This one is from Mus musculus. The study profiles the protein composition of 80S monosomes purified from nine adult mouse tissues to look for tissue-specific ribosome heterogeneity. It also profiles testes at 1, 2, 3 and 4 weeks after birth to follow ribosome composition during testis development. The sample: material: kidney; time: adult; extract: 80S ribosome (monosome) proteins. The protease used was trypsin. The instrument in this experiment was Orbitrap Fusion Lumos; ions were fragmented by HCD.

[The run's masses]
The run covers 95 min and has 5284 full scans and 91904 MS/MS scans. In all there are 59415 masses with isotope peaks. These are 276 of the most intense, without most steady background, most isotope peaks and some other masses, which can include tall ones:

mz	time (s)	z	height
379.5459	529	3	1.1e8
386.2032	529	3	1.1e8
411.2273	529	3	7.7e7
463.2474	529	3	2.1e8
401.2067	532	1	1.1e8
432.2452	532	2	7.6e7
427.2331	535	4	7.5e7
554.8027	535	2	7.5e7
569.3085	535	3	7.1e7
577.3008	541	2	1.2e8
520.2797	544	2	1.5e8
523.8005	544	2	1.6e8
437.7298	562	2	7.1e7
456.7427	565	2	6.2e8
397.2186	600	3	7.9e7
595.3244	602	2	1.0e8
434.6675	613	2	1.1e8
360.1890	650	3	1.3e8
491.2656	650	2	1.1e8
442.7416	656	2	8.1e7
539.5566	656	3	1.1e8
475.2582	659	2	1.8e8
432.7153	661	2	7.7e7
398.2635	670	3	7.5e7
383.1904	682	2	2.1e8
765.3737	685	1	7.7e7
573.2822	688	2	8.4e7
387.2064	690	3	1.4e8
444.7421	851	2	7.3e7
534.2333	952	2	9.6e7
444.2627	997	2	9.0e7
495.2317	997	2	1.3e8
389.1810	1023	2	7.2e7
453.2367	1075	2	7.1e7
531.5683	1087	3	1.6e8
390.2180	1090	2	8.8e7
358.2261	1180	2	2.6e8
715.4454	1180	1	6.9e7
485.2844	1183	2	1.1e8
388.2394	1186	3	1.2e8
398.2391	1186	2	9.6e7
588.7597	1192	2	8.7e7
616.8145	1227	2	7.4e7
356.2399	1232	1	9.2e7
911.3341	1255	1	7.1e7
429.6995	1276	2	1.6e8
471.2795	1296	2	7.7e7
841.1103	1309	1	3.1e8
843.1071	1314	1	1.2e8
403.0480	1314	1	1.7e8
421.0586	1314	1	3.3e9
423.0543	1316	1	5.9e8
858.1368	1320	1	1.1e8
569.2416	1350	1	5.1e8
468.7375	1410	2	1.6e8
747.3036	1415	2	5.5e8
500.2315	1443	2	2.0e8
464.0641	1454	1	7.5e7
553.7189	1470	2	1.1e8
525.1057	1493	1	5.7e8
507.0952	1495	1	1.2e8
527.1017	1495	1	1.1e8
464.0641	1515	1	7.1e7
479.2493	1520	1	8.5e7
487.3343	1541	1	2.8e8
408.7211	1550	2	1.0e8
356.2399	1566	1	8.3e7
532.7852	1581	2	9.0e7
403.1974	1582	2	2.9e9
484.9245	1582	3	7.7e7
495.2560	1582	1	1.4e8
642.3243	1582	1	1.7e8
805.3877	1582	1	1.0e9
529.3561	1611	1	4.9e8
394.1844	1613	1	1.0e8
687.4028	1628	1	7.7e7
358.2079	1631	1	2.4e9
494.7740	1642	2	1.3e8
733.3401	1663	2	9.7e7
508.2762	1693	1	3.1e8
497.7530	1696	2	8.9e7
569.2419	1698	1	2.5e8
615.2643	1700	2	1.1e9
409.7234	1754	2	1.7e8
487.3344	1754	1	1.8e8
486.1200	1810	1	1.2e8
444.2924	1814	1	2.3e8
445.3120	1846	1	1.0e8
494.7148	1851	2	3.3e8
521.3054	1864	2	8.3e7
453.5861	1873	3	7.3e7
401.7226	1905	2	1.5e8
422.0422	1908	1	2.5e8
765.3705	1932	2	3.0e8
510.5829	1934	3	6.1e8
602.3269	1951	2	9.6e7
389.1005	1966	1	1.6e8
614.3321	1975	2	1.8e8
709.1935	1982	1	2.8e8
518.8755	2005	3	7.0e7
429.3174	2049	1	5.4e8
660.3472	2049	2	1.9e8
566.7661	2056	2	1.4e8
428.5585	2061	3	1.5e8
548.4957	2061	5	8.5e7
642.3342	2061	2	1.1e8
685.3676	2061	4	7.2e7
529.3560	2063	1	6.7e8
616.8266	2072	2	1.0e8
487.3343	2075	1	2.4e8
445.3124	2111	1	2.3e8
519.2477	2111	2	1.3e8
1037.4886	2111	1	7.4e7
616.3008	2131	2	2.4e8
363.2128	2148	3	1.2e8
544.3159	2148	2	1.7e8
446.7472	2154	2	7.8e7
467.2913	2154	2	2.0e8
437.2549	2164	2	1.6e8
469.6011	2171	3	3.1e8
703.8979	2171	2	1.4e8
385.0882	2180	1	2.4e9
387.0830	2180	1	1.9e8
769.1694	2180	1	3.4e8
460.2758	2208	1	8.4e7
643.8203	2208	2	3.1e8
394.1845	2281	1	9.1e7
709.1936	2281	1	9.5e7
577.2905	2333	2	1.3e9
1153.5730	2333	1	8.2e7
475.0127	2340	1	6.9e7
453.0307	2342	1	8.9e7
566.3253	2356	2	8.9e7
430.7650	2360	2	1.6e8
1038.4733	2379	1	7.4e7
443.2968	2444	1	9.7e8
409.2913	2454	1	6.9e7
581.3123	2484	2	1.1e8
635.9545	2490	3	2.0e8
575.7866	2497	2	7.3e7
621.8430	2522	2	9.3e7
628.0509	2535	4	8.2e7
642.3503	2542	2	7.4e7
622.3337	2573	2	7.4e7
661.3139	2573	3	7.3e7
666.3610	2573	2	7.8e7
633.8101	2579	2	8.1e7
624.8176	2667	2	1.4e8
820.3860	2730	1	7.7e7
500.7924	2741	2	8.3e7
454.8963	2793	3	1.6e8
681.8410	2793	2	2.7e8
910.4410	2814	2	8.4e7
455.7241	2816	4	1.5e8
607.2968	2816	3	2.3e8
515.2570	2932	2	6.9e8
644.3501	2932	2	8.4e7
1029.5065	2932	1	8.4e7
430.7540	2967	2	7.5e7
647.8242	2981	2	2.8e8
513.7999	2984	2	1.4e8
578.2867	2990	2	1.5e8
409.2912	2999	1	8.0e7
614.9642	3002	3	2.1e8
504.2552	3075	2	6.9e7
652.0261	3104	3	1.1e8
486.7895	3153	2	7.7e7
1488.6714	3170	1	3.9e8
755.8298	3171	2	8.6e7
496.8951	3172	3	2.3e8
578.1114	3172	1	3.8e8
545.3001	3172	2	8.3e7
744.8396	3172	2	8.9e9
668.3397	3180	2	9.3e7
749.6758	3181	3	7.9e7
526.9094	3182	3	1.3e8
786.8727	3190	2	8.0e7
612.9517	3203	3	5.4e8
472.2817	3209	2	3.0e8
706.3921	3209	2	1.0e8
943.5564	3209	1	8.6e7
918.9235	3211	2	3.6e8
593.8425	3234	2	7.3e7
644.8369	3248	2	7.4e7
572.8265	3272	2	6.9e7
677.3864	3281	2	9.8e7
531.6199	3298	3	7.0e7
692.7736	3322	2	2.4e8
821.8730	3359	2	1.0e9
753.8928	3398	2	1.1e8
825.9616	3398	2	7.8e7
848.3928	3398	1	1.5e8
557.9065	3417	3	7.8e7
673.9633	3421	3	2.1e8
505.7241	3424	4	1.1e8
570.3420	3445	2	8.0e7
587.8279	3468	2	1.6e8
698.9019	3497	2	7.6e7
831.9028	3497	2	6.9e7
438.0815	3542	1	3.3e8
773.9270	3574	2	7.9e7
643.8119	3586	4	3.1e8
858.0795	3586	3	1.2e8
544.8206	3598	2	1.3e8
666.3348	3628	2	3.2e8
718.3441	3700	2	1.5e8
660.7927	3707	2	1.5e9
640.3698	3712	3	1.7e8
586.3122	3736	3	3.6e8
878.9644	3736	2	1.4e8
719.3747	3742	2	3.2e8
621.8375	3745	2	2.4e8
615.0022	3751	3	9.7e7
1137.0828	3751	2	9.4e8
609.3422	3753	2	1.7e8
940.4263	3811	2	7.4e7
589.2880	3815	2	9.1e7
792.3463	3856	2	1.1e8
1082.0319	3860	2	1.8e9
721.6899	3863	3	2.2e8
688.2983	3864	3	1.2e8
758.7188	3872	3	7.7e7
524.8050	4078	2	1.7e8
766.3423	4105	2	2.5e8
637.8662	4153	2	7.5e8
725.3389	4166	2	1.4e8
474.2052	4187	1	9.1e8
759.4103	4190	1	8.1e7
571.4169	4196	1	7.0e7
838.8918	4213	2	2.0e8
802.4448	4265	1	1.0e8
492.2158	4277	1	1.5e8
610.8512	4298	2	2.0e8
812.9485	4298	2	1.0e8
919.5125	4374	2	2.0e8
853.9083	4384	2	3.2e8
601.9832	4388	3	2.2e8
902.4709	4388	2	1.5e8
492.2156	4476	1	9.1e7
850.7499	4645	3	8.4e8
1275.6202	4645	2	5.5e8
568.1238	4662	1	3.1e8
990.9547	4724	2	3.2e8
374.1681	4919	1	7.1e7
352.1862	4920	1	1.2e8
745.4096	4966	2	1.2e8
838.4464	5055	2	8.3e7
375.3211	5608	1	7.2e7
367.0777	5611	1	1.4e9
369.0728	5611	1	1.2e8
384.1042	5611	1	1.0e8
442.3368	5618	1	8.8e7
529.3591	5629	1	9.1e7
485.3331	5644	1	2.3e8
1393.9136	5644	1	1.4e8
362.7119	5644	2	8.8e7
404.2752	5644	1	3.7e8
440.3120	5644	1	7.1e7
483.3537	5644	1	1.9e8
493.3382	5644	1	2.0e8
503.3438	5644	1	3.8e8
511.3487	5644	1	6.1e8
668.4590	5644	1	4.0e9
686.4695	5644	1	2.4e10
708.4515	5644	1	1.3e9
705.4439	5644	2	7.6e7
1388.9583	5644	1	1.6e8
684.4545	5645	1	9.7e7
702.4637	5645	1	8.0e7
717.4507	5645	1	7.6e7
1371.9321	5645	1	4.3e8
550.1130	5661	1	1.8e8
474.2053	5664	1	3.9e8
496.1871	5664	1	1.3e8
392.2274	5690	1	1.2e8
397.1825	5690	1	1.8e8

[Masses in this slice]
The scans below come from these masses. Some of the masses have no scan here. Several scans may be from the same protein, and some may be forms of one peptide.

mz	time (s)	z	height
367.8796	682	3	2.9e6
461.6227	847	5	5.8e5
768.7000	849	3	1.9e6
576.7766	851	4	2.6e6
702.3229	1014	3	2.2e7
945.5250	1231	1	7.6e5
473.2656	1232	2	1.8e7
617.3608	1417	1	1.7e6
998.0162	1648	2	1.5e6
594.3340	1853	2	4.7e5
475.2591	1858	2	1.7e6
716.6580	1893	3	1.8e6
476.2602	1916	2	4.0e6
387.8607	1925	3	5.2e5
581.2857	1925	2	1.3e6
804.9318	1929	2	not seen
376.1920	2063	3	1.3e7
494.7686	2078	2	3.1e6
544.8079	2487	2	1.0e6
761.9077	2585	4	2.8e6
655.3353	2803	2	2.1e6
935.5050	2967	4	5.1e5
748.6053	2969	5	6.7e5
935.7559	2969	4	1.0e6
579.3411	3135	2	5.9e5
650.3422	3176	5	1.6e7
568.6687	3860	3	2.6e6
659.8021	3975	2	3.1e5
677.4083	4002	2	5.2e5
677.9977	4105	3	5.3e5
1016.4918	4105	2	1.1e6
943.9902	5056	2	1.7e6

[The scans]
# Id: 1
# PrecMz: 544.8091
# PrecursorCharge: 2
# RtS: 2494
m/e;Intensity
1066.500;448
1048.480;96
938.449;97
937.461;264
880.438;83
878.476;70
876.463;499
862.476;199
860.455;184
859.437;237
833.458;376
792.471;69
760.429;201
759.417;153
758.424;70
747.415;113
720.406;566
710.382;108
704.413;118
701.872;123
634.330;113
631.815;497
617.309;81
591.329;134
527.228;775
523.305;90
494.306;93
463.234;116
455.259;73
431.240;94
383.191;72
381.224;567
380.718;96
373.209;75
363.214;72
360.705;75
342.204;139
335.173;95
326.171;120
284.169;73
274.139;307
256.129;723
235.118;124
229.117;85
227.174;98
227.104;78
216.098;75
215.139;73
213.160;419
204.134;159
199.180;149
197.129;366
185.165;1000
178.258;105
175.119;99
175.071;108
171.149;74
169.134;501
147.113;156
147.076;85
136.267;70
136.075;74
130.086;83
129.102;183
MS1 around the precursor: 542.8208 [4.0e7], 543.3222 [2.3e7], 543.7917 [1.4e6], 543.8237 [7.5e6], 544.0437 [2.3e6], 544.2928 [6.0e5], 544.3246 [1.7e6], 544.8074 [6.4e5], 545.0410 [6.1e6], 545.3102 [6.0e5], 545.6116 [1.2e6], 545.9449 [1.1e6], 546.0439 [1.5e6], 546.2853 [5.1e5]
Assignment: LVELK(+43.01)QMGK
Confidence in the match: fairly high, 90%
Assigned peaks:
129.102  y1-H2O
130.086  y1-NH3
147.113  y1
185.165  a2
204.134  y2
213.160  b2
335.173  y3
342.204  b3
463.234  y4
617.309  y5-NH3
634.330  y5
747.415  y6
859.437  y7-NH3
876.463  y7

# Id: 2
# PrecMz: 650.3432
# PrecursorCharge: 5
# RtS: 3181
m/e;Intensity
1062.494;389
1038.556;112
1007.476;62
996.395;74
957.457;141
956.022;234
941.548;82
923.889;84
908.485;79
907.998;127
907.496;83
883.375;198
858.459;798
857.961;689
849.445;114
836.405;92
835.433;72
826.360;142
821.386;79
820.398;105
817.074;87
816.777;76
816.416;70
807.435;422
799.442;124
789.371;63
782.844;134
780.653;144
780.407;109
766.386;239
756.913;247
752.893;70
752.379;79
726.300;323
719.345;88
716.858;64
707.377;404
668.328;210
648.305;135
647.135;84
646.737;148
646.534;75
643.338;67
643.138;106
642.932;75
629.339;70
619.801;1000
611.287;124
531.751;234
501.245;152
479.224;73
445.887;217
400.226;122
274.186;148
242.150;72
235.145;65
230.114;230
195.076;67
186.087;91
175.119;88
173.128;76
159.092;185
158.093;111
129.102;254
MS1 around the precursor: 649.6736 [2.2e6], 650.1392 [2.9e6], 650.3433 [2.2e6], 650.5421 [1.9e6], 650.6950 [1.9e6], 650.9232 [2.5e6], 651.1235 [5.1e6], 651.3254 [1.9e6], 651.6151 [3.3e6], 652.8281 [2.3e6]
Assignment: none found

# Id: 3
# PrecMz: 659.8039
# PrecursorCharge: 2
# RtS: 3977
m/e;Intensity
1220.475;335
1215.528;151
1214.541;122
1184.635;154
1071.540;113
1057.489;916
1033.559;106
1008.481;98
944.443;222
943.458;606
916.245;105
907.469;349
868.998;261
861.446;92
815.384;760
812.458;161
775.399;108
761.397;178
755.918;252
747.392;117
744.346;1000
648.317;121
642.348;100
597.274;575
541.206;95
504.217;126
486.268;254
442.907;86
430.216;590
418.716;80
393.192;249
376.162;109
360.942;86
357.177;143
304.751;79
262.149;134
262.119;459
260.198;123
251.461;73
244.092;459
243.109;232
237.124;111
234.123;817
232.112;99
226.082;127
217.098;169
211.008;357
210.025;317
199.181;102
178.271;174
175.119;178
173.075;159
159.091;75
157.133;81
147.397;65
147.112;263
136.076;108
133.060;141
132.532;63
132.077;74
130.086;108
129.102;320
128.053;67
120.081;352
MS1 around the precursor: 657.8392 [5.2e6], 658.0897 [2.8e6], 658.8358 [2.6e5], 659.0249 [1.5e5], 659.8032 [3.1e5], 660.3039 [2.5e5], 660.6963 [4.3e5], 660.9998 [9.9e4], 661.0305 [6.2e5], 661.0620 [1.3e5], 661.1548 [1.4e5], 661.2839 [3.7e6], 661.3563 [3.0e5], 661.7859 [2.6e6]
Assignment: NFNQAFGFMSR
Confidence in the match: high, 99%
Assigned peaks:
120.081  F immonium
175.119  y1
234.123  a2
243.109  int(NQ)
262.119  b2
262.149  y2
376.162  b3
393.192  y3
504.217  b4
597.274  y5
744.346  y6
815.384  y7
943.458  y8
1057.489  y9

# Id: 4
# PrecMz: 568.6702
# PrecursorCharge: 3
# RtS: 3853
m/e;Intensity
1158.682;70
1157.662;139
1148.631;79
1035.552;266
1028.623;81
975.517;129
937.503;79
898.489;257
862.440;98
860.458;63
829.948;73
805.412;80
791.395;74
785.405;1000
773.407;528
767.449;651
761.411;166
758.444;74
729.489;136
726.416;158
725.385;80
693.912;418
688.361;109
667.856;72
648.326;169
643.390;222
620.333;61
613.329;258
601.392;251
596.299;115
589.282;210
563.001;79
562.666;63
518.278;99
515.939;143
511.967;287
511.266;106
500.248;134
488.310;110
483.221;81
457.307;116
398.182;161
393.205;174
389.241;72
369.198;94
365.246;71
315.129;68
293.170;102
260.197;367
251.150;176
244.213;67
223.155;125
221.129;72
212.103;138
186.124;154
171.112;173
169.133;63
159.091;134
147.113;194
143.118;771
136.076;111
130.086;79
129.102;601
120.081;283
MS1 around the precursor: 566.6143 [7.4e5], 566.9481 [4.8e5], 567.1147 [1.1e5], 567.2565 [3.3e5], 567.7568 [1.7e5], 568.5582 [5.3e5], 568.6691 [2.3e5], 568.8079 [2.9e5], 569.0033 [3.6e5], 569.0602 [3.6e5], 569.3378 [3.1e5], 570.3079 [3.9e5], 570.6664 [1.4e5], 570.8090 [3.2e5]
Assignment: GIFTKEDALKLVELK
Confidence in the match: high, 99%
Assigned peaks:
120.081  F immonium
129.102  y1-H2O
130.086  y1-NH3
143.118  a2
147.113  y1
171.112  b2
260.197  y2
365.246  y6++
389.241  y3
457.307  y8++
488.310  y4
511.967  y13+++
562.666  p-H2O+++
563.001  p-NH3+++
601.392  y5
643.390  y11++
693.912  y12++
729.489  y6
758.444  y13-H2O++
767.449  y13++
791.395  b7
862.440  b8
975.517  b9
1028.623  y9
Looks chimeric with: GKENALLPNWLHLPVGYHGR, charge 4, m/z 568.56; its peaks: b2 186.124, y3 369.198, b5 500.248, y5 589.282, b6 613.329, b7 726.416, y7 785.405, y8 898.489, y9 1035.552, y10 1148.631

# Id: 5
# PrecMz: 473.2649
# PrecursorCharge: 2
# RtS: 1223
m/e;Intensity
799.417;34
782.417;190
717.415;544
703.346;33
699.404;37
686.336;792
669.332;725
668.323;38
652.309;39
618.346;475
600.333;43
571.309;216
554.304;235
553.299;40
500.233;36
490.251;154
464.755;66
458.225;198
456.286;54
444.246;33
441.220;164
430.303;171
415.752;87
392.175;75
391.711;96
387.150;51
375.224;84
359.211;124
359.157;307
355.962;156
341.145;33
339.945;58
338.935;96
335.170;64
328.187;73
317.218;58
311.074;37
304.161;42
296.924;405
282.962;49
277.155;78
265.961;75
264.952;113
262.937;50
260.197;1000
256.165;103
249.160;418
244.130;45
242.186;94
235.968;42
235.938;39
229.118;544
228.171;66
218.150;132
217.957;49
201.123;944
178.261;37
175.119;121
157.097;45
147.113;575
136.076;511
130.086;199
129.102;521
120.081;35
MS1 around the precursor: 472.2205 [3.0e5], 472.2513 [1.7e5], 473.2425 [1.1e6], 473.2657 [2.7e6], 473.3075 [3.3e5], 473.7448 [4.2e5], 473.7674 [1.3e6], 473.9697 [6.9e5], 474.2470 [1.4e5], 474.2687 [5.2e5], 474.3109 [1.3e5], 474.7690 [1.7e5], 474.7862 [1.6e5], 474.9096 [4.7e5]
Assignment: DLVKDDIK
Confidence in the match: high, 99%
Assigned peaks:
129.102  y1-H2O
130.086  y1-NH3
147.113  y1
201.123  a2
228.171  int(VK)
229.118  b2
242.186  y2-H2O
244.130  int(KD)
260.197  y2
277.155  b5-H2O++
328.187  b3
359.157  int(KDD)
359.211  y6++
375.224  y3
415.752  y7++
456.286  b4
458.225  int(VKDD)
464.755  p-NH3++
490.251  y4
553.299  b5-H2O
571.309  b5
600.333  y5-H2O
618.346  y5
668.323  b6-H2O
686.336  b6
699.404  y6-H2O
717.415  y6
799.417  b7

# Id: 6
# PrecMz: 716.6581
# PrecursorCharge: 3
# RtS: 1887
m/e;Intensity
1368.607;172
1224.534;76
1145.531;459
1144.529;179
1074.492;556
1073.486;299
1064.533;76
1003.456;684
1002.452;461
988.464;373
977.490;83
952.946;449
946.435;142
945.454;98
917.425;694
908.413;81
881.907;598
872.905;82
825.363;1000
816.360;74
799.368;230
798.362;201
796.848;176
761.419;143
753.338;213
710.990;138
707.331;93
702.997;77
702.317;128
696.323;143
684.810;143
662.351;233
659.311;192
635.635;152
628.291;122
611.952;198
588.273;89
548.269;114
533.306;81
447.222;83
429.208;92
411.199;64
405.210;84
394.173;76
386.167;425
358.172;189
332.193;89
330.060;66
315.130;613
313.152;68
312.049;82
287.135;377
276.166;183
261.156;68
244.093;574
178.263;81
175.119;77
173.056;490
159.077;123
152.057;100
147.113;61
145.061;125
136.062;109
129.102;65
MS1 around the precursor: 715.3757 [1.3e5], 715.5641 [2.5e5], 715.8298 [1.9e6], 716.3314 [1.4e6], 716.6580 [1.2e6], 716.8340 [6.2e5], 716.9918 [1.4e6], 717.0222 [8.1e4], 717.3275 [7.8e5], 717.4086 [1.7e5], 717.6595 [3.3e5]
Assignment: (+43.01)-EAAALGSHGSC(+57.02)SSEVEKETR
Confidence in the match: fairly high, 90%
Assigned peaks:
145.061  a1
173.056  b1
175.119  y1
244.093  b2
276.166  y2
287.135  a3
315.130  b3
358.172  a4
386.167  b4
405.210  y3
533.306  y4
611.952  y17+++
635.635  y18+++
659.311  y19+++
662.351  y5
684.810  y12++
710.990  p-NH3+++
753.338  y13++
761.419  y6
796.848  y14++
816.360  y15-H2O++
825.363  y15++
872.905  y16-H2O++
881.907  y16++
908.413  y17-H2O++
917.425  y17++
952.946  y18++
977.490  y8
988.464  y19++
1064.533  y9
1074.492  p++
1368.607  y12

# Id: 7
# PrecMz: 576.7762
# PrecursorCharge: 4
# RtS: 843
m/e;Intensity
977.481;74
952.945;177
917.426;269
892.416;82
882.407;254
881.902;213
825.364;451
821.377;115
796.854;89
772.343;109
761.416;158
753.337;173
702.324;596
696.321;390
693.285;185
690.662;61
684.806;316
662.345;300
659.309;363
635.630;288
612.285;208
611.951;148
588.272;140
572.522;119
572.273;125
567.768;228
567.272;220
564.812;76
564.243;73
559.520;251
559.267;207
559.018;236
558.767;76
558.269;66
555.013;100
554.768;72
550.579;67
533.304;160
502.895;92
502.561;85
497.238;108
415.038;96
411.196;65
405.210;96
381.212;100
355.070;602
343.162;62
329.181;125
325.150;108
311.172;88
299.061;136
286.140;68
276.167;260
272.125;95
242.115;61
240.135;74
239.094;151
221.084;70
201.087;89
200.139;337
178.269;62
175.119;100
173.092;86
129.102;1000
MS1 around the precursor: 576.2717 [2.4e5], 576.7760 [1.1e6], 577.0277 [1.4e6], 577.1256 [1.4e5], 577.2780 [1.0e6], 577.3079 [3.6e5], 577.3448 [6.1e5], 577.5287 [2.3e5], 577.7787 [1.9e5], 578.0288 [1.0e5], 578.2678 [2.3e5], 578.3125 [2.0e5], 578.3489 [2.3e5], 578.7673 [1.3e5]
Against scan 6, the neutral mass is about 156.12 Da heavier. The peaks in common include scan 6's y14++, y15++, y16++, y17++, y17+++, y18++, y18+++ and y19+++. Shifted by that mass: that scan's b1 to 329.181 (b3 here).
Assignment: AKEAAALGSHGSC(+57.02)SSEVEKETR
Confidence in the match: high, 99%
Assigned peaks:
173.092  int(EA-CO)
175.119  y1
200.139  b2
201.087  int(EA)
272.125  int(EAA)
276.167  y2
311.172  b3-H2O
329.181  b3
343.162  int(EAAA)
381.212  y6++
405.210  y3
502.561  y13+++
502.895  y13+++ isotope
533.304  y4
550.579  y15+++
559.018  y21++++
559.267  y21++++ isotope
559.520  y21++++ 2nd isotope
572.273  p-H2O++++
572.522  p-NH3++++
588.272  y16+++
611.951  y17+++
612.285  y17+++ isotope
635.630  y18+++
659.309  y19+++
662.345  y5
684.806  y12++
702.324  y20+++
753.337  y13++
761.416  y6
772.343  b16++
796.854  y14++
825.364  y15++
881.902  y16++
882.407  y16++ isotope
917.426  y17++
952.945  y18++
977.481  y8

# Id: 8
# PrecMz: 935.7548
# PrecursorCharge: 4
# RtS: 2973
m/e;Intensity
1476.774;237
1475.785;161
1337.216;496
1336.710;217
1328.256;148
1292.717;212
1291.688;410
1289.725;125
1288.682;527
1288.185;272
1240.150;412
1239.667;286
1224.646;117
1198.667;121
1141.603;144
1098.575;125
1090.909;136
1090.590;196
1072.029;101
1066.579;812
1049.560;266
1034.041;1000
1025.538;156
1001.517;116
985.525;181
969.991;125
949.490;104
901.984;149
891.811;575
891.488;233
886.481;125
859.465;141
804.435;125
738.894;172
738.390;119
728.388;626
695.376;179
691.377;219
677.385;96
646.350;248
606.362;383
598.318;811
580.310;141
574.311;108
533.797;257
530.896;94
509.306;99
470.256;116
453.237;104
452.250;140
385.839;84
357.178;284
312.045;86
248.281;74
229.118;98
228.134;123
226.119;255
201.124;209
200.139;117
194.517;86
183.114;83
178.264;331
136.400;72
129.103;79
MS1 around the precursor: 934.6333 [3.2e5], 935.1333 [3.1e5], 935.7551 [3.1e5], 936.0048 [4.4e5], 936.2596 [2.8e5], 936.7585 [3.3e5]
Assignment: QVEIPKDVSAPPPVSKPPAPTQPSPQPQIPC(+57.02)PARK via the M+1 peak
Confidence in the match: fairly high, 90%
Assigned peaks:
129.103  y1-H2O
200.139  a2
201.124  int(VE-CO)
226.119  int(QP)
228.134  b2
229.118  int(VE)
357.178  b3
452.250  b4-H2O
453.237  b4-NH3
470.256  b4
509.306  int(PPVSK)
533.797  y9++
574.311  b11-NH3++
598.318  int(PKDVSA)
606.362  int(PPPVSK)
646.350  y11++
677.385  b6-H2O
728.388  y6
738.390  y13++
738.894  y13++ isotope
891.488  y25+++
891.811  b26+++
985.525  y18++
1025.538  y19-NH3++
1034.041  y19++
1049.560  b10-H2O
1066.579  y9
1090.590  y31+++
1141.603  y21++
1224.646  b24++
1239.667  y23++
1288.185  y24++
1288.682  y24++ isotope
1291.688  y11
1336.710  y25++
1337.216  b26++
1475.785  y13

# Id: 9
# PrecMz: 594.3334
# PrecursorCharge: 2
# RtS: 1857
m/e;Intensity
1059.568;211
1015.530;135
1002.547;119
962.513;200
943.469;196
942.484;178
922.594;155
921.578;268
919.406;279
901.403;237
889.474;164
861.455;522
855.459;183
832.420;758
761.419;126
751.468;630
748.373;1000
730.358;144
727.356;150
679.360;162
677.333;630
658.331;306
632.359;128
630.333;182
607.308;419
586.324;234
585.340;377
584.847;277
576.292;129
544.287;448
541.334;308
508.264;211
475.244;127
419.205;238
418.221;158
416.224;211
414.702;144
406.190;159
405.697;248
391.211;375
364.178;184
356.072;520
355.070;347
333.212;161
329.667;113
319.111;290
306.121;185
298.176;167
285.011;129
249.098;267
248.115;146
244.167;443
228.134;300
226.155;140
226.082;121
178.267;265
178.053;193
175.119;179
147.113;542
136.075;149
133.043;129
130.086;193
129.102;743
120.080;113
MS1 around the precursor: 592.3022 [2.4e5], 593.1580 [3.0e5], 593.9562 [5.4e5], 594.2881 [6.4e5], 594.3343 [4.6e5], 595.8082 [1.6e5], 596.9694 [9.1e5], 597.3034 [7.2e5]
Assignment: KGIQEIADSVK
Confidence in the match: fairly high, 90%
Assigned peaks:
129.102  y1-H2O
130.086  y1-NH3
147.113  y1
333.212  y3
585.340  p-H2O++
632.359  y6
761.419  y7
855.459  b8
889.474  y8
942.484  b9
1002.547  y9
1059.568  y10

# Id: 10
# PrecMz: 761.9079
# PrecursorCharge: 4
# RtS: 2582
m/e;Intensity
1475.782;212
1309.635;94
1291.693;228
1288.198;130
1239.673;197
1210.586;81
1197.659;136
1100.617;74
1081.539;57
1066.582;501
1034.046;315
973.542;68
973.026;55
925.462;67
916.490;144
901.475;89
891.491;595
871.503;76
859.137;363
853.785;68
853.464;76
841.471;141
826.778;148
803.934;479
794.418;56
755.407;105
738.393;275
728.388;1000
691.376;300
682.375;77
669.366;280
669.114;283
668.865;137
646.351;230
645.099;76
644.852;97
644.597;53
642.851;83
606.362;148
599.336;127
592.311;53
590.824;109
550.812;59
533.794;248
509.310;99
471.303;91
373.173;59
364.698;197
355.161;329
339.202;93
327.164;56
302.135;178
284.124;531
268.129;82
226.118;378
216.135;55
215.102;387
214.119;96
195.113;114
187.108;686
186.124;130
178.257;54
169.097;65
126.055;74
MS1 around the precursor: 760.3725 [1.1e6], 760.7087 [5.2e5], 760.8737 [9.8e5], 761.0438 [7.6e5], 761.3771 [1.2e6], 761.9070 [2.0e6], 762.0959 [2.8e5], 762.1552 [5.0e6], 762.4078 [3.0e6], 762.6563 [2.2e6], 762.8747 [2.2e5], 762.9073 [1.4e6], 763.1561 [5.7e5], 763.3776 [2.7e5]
Assignment: DVSAPPPVSKPPAPTQPSPQPQIPC(+57.02)PARK
Confidence in the match: high, 99%
Assigned peaks:
169.097  int(AP)
187.108  a2
195.113  int(PP)
215.102  b2
216.135  int(SK)
226.118  int(QP)
284.124  b3-H2O
302.135  b3
327.164  int(PTQ)
339.202  int(PQI)
355.161  b4-H2O
364.698  y6++
373.173  b4
471.303  y4
509.310  int(PPVSK)
533.794  y9++
592.311  int(PPAPTQ)
606.362  int(PPPVSK)
646.351  y11++
728.388  y6
738.393  y13++
826.778  y23+++
841.471  y7
859.137  y24+++
891.491  y25+++
901.475  y16++
1034.046  y19++
1066.582  y9
1239.673  y23++
1288.198  y24++
1291.693  y11
1475.782  y13

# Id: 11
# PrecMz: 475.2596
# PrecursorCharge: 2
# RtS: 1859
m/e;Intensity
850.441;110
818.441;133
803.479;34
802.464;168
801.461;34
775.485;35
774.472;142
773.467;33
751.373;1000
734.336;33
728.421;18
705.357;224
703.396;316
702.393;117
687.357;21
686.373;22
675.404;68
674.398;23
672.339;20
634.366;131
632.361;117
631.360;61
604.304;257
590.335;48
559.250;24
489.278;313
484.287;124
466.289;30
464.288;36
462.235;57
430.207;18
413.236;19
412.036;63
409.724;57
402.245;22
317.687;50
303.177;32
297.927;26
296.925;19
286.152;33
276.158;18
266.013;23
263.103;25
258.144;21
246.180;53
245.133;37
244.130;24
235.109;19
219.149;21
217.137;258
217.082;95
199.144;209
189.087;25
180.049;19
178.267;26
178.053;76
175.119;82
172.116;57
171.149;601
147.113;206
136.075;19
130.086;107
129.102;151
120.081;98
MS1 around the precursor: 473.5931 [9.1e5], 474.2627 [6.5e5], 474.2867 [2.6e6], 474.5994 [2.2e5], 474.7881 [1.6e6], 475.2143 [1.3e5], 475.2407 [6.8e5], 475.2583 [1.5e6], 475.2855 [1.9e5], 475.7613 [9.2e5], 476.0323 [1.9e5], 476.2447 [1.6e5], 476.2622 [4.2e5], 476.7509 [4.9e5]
Assignment: VVFDSVQR
Confidence in the match: high, 99%
Assigned peaks:
120.081  F immonium
171.149  a2
175.119  y1
199.144  b2
235.109  int(FD-CO)
263.103  int(FD)
286.152  y2-NH3
303.177  y2
402.245  y3
489.278  y4
604.304  y5
751.373  y6
850.441  y7
Looks chimeric with: RVIDFAVK, charge 2, m/z 474.29; its peaks: y1 147.113, y2 246.180, y4 464.288, b4 484.287, b5 631.360, b6 702.393, b7 801.461

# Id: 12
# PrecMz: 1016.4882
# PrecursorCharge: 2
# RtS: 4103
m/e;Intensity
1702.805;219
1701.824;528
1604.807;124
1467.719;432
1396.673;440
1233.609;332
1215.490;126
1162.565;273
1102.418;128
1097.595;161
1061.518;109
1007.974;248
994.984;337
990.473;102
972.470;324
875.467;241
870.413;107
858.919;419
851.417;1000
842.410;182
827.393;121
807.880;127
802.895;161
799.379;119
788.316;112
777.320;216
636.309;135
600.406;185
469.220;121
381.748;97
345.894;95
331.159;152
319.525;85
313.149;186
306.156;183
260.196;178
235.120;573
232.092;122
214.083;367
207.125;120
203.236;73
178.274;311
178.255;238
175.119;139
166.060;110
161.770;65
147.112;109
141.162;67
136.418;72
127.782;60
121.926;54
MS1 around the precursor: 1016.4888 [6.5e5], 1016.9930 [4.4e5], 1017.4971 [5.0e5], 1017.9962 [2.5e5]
Assignment: (+43.01)-STVPHAYATADC(+57.02)DLGAVLK
Confidence in the match: fairly high, 85%
Assigned peaks:
147.112  y1
207.125  int(PH-CO)
214.083  b2-H2O
232.092  b2
235.120  int(PH)
260.196  y2
306.156  int(PHA)
313.149  b3-H2O
331.159  b3
469.220  int(PHAY)
600.406  y6
636.309  b6
799.379  b7
802.895  y15++
842.410  y16-H2O++
851.417  y16++
870.413  b8
875.467  y8
972.470  y9-H2O
990.473  y9
1007.974  p-NH3++
1061.518  y10
1162.565  y11
1233.609  y12
1396.673  y13
1467.719  y14
1701.824  y16

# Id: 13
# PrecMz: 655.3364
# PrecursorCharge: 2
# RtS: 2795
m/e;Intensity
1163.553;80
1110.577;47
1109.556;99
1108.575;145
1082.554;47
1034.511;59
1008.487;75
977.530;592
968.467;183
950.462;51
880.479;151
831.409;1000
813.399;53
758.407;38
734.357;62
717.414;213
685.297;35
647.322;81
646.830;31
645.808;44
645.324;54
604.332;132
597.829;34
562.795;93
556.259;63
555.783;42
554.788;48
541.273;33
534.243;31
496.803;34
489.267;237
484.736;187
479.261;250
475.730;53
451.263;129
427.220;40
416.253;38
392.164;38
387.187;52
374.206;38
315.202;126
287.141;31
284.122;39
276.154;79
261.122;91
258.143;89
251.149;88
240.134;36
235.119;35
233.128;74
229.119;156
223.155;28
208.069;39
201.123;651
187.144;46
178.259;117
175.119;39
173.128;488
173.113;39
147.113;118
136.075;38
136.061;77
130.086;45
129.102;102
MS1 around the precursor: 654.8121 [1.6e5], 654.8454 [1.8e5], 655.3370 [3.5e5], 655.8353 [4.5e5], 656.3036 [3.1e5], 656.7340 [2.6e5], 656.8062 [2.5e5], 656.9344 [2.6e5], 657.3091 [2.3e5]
Assignment: DLLHPSLEEEK
Confidence in the match: high, 99%
Assigned peaks:
129.102  y1-H2O
130.086  y1-NH3
147.113  y1
201.123  a2
223.155  int(LH-CO)
229.119  b2
235.119  int(HP)
251.149  int(LH)
258.143  y2-H2O
276.154  y2
387.187  y3-H2O
427.220  int(PSLE)
451.263  a4
475.730  y8-H2O++
479.261  b4
484.736  y8++
534.243  y4
541.273  y9++
556.259  int(PSLEE)
597.829  y10++
645.324  b6-H2O
646.830  p-NH3++
647.322  y5
734.357  y6
758.407  b7-H2O
813.399  y7-H2O
831.409  y7
950.462  y8-H2O
968.467  y8
1034.511  b9
1163.553  b10
Looks chimeric with: TVMPYISTTPAK, charge 2, m/z 654.85; its peaks: y3 315.202, y4 416.253, y6 604.332, y7 717.414, y8 880.479, y9 977.530, y10 1108.575

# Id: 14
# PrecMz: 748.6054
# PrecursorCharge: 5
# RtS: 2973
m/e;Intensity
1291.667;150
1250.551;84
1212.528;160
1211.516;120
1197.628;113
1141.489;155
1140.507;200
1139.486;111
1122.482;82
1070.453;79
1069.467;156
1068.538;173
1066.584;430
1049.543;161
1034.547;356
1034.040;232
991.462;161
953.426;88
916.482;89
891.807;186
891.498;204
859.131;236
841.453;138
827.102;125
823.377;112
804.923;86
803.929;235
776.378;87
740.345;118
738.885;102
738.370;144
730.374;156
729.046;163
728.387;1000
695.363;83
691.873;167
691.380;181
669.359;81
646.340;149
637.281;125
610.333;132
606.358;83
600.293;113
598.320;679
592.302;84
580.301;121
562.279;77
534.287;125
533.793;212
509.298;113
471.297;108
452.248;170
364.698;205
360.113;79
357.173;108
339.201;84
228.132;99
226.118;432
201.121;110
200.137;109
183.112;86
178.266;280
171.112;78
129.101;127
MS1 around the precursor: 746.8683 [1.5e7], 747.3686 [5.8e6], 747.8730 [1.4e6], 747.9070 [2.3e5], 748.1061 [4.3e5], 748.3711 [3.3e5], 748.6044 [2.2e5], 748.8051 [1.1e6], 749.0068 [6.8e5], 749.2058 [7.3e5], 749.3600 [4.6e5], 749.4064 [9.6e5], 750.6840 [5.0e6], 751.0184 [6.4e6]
Compared with scan 10, the neutral mass is about 694.39 Da heavier. The peaks in common include scan 10's y6, y6++, y9, y9++, y11++, y19++, y24+++ and y25+++.
Assignment: QVEIPKDVSAPPPVSKPPAPTQPSPQPQIPC(+57.02)PARK
Confidence in the match: fairly high, 90%
Assigned peaks:
129.101  y1-H2O
200.137  a2
228.132  b2
339.201  b6-H2O++
357.173  b3
364.698  y6++
452.248  b4-H2O
471.297  y4
533.793  y9++
534.287  b10++
598.320  int(PKDVSA)
606.358  int(PPPVSK)
646.340  y11++
728.387  y6
859.131  y24+++
891.498  y25+++
891.807  b26+++
1034.040  y19++
1034.547  y19++ isotope
1049.543  b10-H2O
1066.584  y9

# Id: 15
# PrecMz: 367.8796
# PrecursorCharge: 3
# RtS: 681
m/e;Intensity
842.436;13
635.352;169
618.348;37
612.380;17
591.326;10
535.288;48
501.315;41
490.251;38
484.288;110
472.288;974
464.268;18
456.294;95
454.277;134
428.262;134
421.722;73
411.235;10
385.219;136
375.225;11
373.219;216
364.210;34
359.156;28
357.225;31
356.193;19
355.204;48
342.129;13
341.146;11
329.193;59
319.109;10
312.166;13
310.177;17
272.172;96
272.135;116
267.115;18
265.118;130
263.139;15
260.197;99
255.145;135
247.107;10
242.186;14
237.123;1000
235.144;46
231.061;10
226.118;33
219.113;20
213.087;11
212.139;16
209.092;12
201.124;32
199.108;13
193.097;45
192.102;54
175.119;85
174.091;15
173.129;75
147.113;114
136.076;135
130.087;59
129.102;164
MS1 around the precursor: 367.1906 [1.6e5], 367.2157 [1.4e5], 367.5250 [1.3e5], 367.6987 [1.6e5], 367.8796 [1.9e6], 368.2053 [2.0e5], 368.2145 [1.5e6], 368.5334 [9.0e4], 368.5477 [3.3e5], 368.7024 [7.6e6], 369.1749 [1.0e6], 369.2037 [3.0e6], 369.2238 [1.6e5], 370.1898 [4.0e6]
Compared with scan 5, the neutral mass is about 156.10 Da heavier. Shared peaks include that scan's y1, y2, y3, y4 and y5. Moved by the same mass: scan 5's b2 to 385.219 (b3 here), b3 to 484.288 (b4 here), b4 to 612.380 (b5 here), b6 to 842.436 (b7 here).
Assignment: RDLVKDDIK
Confidence in the match: high, 99%
Assigned peaks:
129.102  y1-H2O
130.087  y1-NH3
147.113  y1
242.186  y2-H2O
260.197  y2
272.135  b2
355.204  b6-H2O++
357.225  a3
364.210  b6++
375.225  y3
385.219  b3
421.722  b7++
456.294  a4
484.288  b4
490.251  y4
612.380  b5
618.348  y5
842.436  b7

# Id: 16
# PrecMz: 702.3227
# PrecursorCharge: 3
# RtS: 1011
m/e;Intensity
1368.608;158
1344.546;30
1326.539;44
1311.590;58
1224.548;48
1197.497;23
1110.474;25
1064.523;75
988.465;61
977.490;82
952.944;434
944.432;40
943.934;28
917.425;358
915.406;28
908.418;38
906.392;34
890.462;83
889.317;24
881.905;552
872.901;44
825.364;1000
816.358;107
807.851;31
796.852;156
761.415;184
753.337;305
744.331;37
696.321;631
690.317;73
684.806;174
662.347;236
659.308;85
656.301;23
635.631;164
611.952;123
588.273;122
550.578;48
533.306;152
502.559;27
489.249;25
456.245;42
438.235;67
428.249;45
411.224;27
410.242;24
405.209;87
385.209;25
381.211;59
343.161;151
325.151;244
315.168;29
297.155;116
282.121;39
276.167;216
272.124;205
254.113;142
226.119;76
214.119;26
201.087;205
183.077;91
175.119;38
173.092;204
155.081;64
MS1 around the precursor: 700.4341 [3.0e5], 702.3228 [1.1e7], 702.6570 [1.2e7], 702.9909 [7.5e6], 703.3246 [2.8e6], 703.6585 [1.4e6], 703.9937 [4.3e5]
Compared with scan 6, the neutral mass is about 43.01 Da lighter. The peaks in common include that scan's y15++, y16++, y17++, y17+++, y18++, y18+++, y19++ and y19+++. Moved by the same mass: that scan's b2 to 201.087, b3 to 272.124, b4 to 343.161.
Assignment: EAAALGSHGSC(+57.02)SSEVEKETR
Confidence in the match: high, 99%
Assigned peaks:
173.092  a2
175.119  y1
183.077  b2-H2O
201.087  b2
214.119  int(AAA)
254.113  b3-H2O
272.124  b3
276.167  y2
282.121  int(GSH)
315.168  a4
325.151  b4-H2O
343.161  b4
381.211  y6++
405.209  y3
428.249  a5
438.235  b5-H2O
456.245  b5
489.249  y8++
533.306  y4
611.952  y17+++
635.631  y18+++
656.301  y11++
659.308  y19+++
662.347  y5
684.806  y12++
696.321  p-H2O+++
744.331  y13-H2O++
753.337  y13++
761.415  y6
796.852  y14++
816.358  y15-H2O++
825.364  y15++
872.901  y16-H2O++
881.905  y16++
890.462  y7
906.392  b18-H2O++
908.418  y17-H2O++
915.406  b18++
917.425  y17++
943.934  y18-H2O++
944.432  y18-NH3++
952.944  y18++
977.490  y8
988.465  y19++
1064.523  y9
1110.474  b12-H2O
1197.497  b13-H2O
1224.548  y10
1311.590  y11
1326.539  b14-H2O
1344.546  b14
1368.608  y12

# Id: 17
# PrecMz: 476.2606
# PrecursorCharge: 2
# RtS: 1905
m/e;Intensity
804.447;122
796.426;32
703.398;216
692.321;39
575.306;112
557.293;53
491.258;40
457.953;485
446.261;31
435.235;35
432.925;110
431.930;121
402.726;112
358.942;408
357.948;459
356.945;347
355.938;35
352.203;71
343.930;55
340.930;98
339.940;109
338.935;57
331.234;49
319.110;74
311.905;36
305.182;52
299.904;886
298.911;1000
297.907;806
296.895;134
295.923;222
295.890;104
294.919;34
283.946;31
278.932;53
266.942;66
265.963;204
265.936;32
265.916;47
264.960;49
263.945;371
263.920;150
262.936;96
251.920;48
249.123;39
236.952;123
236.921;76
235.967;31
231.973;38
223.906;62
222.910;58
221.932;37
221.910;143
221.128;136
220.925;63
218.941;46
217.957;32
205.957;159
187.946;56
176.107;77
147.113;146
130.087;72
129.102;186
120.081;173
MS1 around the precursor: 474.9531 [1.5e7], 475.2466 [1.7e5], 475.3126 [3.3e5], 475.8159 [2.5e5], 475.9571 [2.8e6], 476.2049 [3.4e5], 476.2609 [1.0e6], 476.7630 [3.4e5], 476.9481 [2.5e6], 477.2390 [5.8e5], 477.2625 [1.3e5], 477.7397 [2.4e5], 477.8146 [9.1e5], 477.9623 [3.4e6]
Assignment: FTKEDALK
Confidence in the match: fairly high, 90%
Assigned peaks:
120.081  F immonium
129.102  y1-H2O
130.087  y1-NH3
147.113  y1
221.128  a2
249.123  b2
331.234  y3
352.203  y6++
402.726  y7++
446.261  y4
557.293  y5-H2O
575.306  y5
692.321  b6
703.398  y6
804.447  y7

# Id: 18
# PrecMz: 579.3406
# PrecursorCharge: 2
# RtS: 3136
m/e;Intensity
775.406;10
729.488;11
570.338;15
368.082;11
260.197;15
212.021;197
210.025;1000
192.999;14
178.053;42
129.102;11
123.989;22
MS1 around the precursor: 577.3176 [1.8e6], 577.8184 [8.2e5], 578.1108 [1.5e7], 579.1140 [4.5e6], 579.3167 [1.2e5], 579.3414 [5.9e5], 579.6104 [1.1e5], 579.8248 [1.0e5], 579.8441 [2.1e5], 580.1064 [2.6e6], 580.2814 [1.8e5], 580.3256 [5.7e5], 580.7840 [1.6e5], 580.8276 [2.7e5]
Assignment: EDALKLVELK
Confidence in the match: low, 60%
Assigned peaks:
129.102  y1-H2O
260.197  y2
570.338  p-H2O++
729.488  y6

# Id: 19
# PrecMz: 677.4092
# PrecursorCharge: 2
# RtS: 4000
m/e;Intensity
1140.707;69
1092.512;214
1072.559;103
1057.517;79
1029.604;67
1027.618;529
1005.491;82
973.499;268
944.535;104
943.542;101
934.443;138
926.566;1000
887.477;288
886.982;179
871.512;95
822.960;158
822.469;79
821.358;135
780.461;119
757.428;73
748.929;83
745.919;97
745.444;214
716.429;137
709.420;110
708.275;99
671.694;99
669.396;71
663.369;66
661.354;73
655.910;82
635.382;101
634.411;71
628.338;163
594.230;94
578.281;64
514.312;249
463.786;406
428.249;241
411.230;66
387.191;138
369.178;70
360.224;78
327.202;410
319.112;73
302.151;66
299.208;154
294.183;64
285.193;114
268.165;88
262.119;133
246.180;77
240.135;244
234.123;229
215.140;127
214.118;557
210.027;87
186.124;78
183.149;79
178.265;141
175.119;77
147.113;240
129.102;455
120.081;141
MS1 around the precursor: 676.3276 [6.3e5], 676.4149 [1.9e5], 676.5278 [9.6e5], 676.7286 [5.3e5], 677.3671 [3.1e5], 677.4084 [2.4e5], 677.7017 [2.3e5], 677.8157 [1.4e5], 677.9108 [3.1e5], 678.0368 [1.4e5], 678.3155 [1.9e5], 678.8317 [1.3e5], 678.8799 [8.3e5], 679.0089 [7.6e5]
Assignment: (+43.01)-GLITPIIKDAAAK
Confidence in the match: fairly high, 85%
Assigned peaks:
129.102  y1-H2O
147.113  y1
186.124  a2
214.118  b2
299.208  a3
327.202  b3
360.224  y4
428.249  b4
463.786  y9++
514.312  y10++
716.429  y7
926.566  y9
1027.618  y10
1140.707  y11

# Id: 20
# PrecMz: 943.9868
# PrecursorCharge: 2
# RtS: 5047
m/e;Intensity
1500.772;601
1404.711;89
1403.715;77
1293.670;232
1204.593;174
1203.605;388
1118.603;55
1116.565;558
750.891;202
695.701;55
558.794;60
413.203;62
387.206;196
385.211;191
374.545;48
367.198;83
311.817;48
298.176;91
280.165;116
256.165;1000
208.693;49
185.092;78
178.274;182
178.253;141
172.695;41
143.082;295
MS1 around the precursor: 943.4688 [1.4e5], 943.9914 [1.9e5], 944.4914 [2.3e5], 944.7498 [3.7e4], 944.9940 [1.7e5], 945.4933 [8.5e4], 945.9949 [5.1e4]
Assignment: (+43.01)-VLMPSLSPTMEQGNIVK
Confidence in the match: low, 40%
Assigned peaks:
143.082  b1
185.092  int(PS)
256.165  b2
280.165  int(PSL-H2O)
298.176  int(PSL)
385.211  int(PSLS)
387.206  b3
558.794  y10++
750.891  y14++
1116.565  y10
1203.605  y11
1403.715  y13
1404.711  y13 isotope
1500.772  y14

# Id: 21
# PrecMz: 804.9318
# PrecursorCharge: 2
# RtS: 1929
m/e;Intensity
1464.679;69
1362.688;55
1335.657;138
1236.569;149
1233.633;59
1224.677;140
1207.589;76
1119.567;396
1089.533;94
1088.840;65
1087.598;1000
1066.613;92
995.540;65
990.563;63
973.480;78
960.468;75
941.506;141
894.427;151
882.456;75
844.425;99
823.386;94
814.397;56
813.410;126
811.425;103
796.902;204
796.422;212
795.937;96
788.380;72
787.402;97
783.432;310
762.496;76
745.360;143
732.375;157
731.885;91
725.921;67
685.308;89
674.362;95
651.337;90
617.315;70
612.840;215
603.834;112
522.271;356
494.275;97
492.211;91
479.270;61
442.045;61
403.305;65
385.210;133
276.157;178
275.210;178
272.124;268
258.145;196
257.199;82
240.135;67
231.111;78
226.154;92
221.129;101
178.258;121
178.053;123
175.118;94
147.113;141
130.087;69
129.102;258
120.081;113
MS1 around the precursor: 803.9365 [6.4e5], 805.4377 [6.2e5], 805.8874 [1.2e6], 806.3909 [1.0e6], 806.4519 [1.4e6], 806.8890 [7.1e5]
Assignment: (+43.01)-DLLHPSLEEEKKK
Confidence in the match: medium, 80%
Assigned peaks:
129.102  y1-H2O
130.087  y1-NH3
147.113  y1
257.199  y2-H2O
272.124  b2
275.210  y2
385.210  b3
403.305  y3
494.275  a4
522.271  b4
603.834  y10-H2O++
612.840  y10++
685.308  int(PSLEEE)
725.921  y12++
731.885  b12++
795.937  p-H2O++
796.422  p-NH3++
990.563  y8
1087.598  y9
1224.677  y10

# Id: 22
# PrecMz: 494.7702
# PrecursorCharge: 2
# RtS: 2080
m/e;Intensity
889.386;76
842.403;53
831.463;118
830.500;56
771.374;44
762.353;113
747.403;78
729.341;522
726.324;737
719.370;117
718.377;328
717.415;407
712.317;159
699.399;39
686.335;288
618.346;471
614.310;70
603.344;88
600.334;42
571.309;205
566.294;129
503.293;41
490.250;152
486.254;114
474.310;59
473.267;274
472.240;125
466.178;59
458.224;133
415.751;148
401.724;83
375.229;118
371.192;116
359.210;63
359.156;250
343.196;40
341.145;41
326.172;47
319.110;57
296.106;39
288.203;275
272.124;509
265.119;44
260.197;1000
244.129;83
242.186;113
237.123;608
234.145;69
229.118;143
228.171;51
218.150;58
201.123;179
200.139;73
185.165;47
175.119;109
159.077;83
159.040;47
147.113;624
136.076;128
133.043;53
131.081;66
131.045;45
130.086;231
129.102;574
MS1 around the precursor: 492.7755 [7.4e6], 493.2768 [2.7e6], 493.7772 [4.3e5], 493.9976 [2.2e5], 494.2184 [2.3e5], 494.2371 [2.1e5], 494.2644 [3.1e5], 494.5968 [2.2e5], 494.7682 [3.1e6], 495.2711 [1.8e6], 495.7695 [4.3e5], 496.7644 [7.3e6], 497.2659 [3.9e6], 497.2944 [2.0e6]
Relative to scan 5, this peptide measures about 43.01 Da heavier. Recurring here: scan 5's y1, y2, y4, y5, y6, y6++ and y7++. Moved by the same mass: scan 5's b2 to 272.124, b3 to 371.192, b5 to 614.310, b6 to 729.341.
Assignment: (+43.01)-DLVKDDIK
Confidence in the match: fairly high, 90%
Assigned peaks:
129.102  y1-H2O
130.086  y1-NH3
131.045  a1
147.113  y1
159.040  b1
201.123  int(DI-CO)
228.171  int(VK)
229.118  int(DI)
242.186  y2-H2O
244.129  a2
260.197  y2
272.124  b2
343.196  a3
359.156  int(KDD)
359.210  y6++
371.192  b3
415.751  y7++
458.224  int(VKDD)
472.240  y4-H2O
486.254  p-NH3++
490.250  y4
600.334  y5-H2O
614.310  b5
618.346  y5
699.399  y6-H2O
712.317  b6-NH3
717.415  y6
729.341  b6
830.500  y7

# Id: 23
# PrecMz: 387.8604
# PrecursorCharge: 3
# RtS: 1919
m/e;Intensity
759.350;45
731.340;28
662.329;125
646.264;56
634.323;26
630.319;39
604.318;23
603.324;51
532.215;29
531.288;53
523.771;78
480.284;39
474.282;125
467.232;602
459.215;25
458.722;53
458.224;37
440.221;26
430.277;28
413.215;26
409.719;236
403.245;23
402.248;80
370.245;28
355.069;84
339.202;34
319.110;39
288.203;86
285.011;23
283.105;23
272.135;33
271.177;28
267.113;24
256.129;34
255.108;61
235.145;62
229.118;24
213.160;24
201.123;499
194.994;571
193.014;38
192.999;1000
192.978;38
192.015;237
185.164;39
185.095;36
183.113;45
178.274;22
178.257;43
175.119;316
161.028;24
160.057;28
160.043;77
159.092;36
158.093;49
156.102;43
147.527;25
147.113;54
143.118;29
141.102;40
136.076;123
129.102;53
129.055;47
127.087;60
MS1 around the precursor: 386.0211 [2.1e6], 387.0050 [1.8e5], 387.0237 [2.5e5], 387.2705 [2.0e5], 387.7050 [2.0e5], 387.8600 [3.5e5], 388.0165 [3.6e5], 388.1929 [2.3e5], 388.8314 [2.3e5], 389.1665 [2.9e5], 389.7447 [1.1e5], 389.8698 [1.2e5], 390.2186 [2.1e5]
Assignment: DLDRMENIR
Confidence in the match: high, 99%
Assigned peaks:
158.093  y1-NH3
175.119  y1
201.123  a2
229.118  b2
271.177  y2-NH3
288.203  y2
402.248  y3
409.719  y6++
458.224  y7-H2O++
458.722  y7-NH3++
467.232  y7++
523.771  y8++
531.288  y4
532.215  int(DRME)
662.329  y5

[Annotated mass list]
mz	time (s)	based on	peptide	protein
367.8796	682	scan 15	RDLVKDDIK	Pdhx
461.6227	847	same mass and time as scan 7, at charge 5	AKEAAALGSHGSC(+57.02)SSEVEKETR	Atp6v1g1
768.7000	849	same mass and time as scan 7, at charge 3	AKEAAALGSHGSC(+57.02)SSEVEKETR	Atp6v1g1
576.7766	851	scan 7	AKEAAALGSHGSC(+57.02)SSEVEKETR	Atp6v1g1
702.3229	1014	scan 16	EAAALGSHGSC(+57.02)SSEVEKETR	Atp6v1g1
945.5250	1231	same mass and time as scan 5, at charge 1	DLVKDDIK	Pdhx
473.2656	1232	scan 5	DLVKDDIK	Pdhx
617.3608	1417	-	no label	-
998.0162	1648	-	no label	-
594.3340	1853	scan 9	KGIQEIADSVK	Pdhx
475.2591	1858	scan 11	VVFDSVQR	Apeh
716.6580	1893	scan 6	(+43.01)-EAAALGSHGSC(+57.02)SSEVEKETR	Atp6v1g1
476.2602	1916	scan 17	FTKEDALK	Pdhx
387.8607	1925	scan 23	DLDRMENIR	Apeh
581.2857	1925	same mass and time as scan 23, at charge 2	DLDRMENIR	Apeh
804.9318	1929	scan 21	(+43.01)-DLLHPSLEEEKKK (uncertain)	Rps27l, if the peptide is right
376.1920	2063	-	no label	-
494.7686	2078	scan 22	(+43.01)-DLVKDDIK	Pdhx
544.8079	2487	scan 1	LVELK(+43.01)QMGK	Pdhx
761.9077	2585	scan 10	DVSAPPPVSKPPAPTQPSPQPQIPC(+57.02)PARK	Pdhx
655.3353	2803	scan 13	DLLHPSLEEEK	Rps27l
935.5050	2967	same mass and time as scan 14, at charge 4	QVEIPKDVSAPPPVSKPPAPTQPSPQPQIPC(+57.02)PARK	Pdhx
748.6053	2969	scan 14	QVEIPKDVSAPPPVSKPPAPTQPSPQPQIPC(+57.02)PARK	Pdhx
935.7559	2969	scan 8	QVEIPKDVSAPPPVSKPPAPTQPSPQPQIPC(+57.02)PARK via the M+1 peak	Pdhx
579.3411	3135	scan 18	EDALKLVELK (uncertain)	Pdhx, if the peptide is right
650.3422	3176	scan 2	no label	-
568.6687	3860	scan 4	GIFTKEDALKLVELK	Pdhx
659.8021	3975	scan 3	NFNQAFGFMSR	Pcbd2
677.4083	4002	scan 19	(+43.01)-GLITPIIKDAAAK	Pdhx
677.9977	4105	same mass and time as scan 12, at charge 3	(+43.01)-STVPHAYATADC(+57.02)DLGAVLK	Pdhx
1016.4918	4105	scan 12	(+43.01)-STVPHAYATADC(+57.02)DLGAVLK	Pdhx
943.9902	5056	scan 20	(+43.01)-VLMPSLSPTMEQGNIVK (only a guess)	Pdhx, if the peptide is right

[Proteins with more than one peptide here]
- Scans 1, 4, 5, 8, 9, 10, 12, 14, 15, 17, 19 and 22: 10 peptides of Pyruvate dehydrogenase protein X component, mitochondrial (Pdhx, Q8BKZ9). These scans cover residues 140-174, 209-227, 296-314, 317-325 and 372-394 of its 501 residues. Scans 18 and 20 may belong here too.
- Scans 6, 7 and 16: 2 peptides of V-type proton ATPase subunit G 1 (Atp6v1g1, Q9CR51). These scans cover residues 57-78 of its 118 residues.
- Scans 11 and 23: 2 peptides of Acylamino-acid-releasing enzyme (Apeh, Q8R146). These scans cover residues 54-62 and 376-383 of its 732 residues.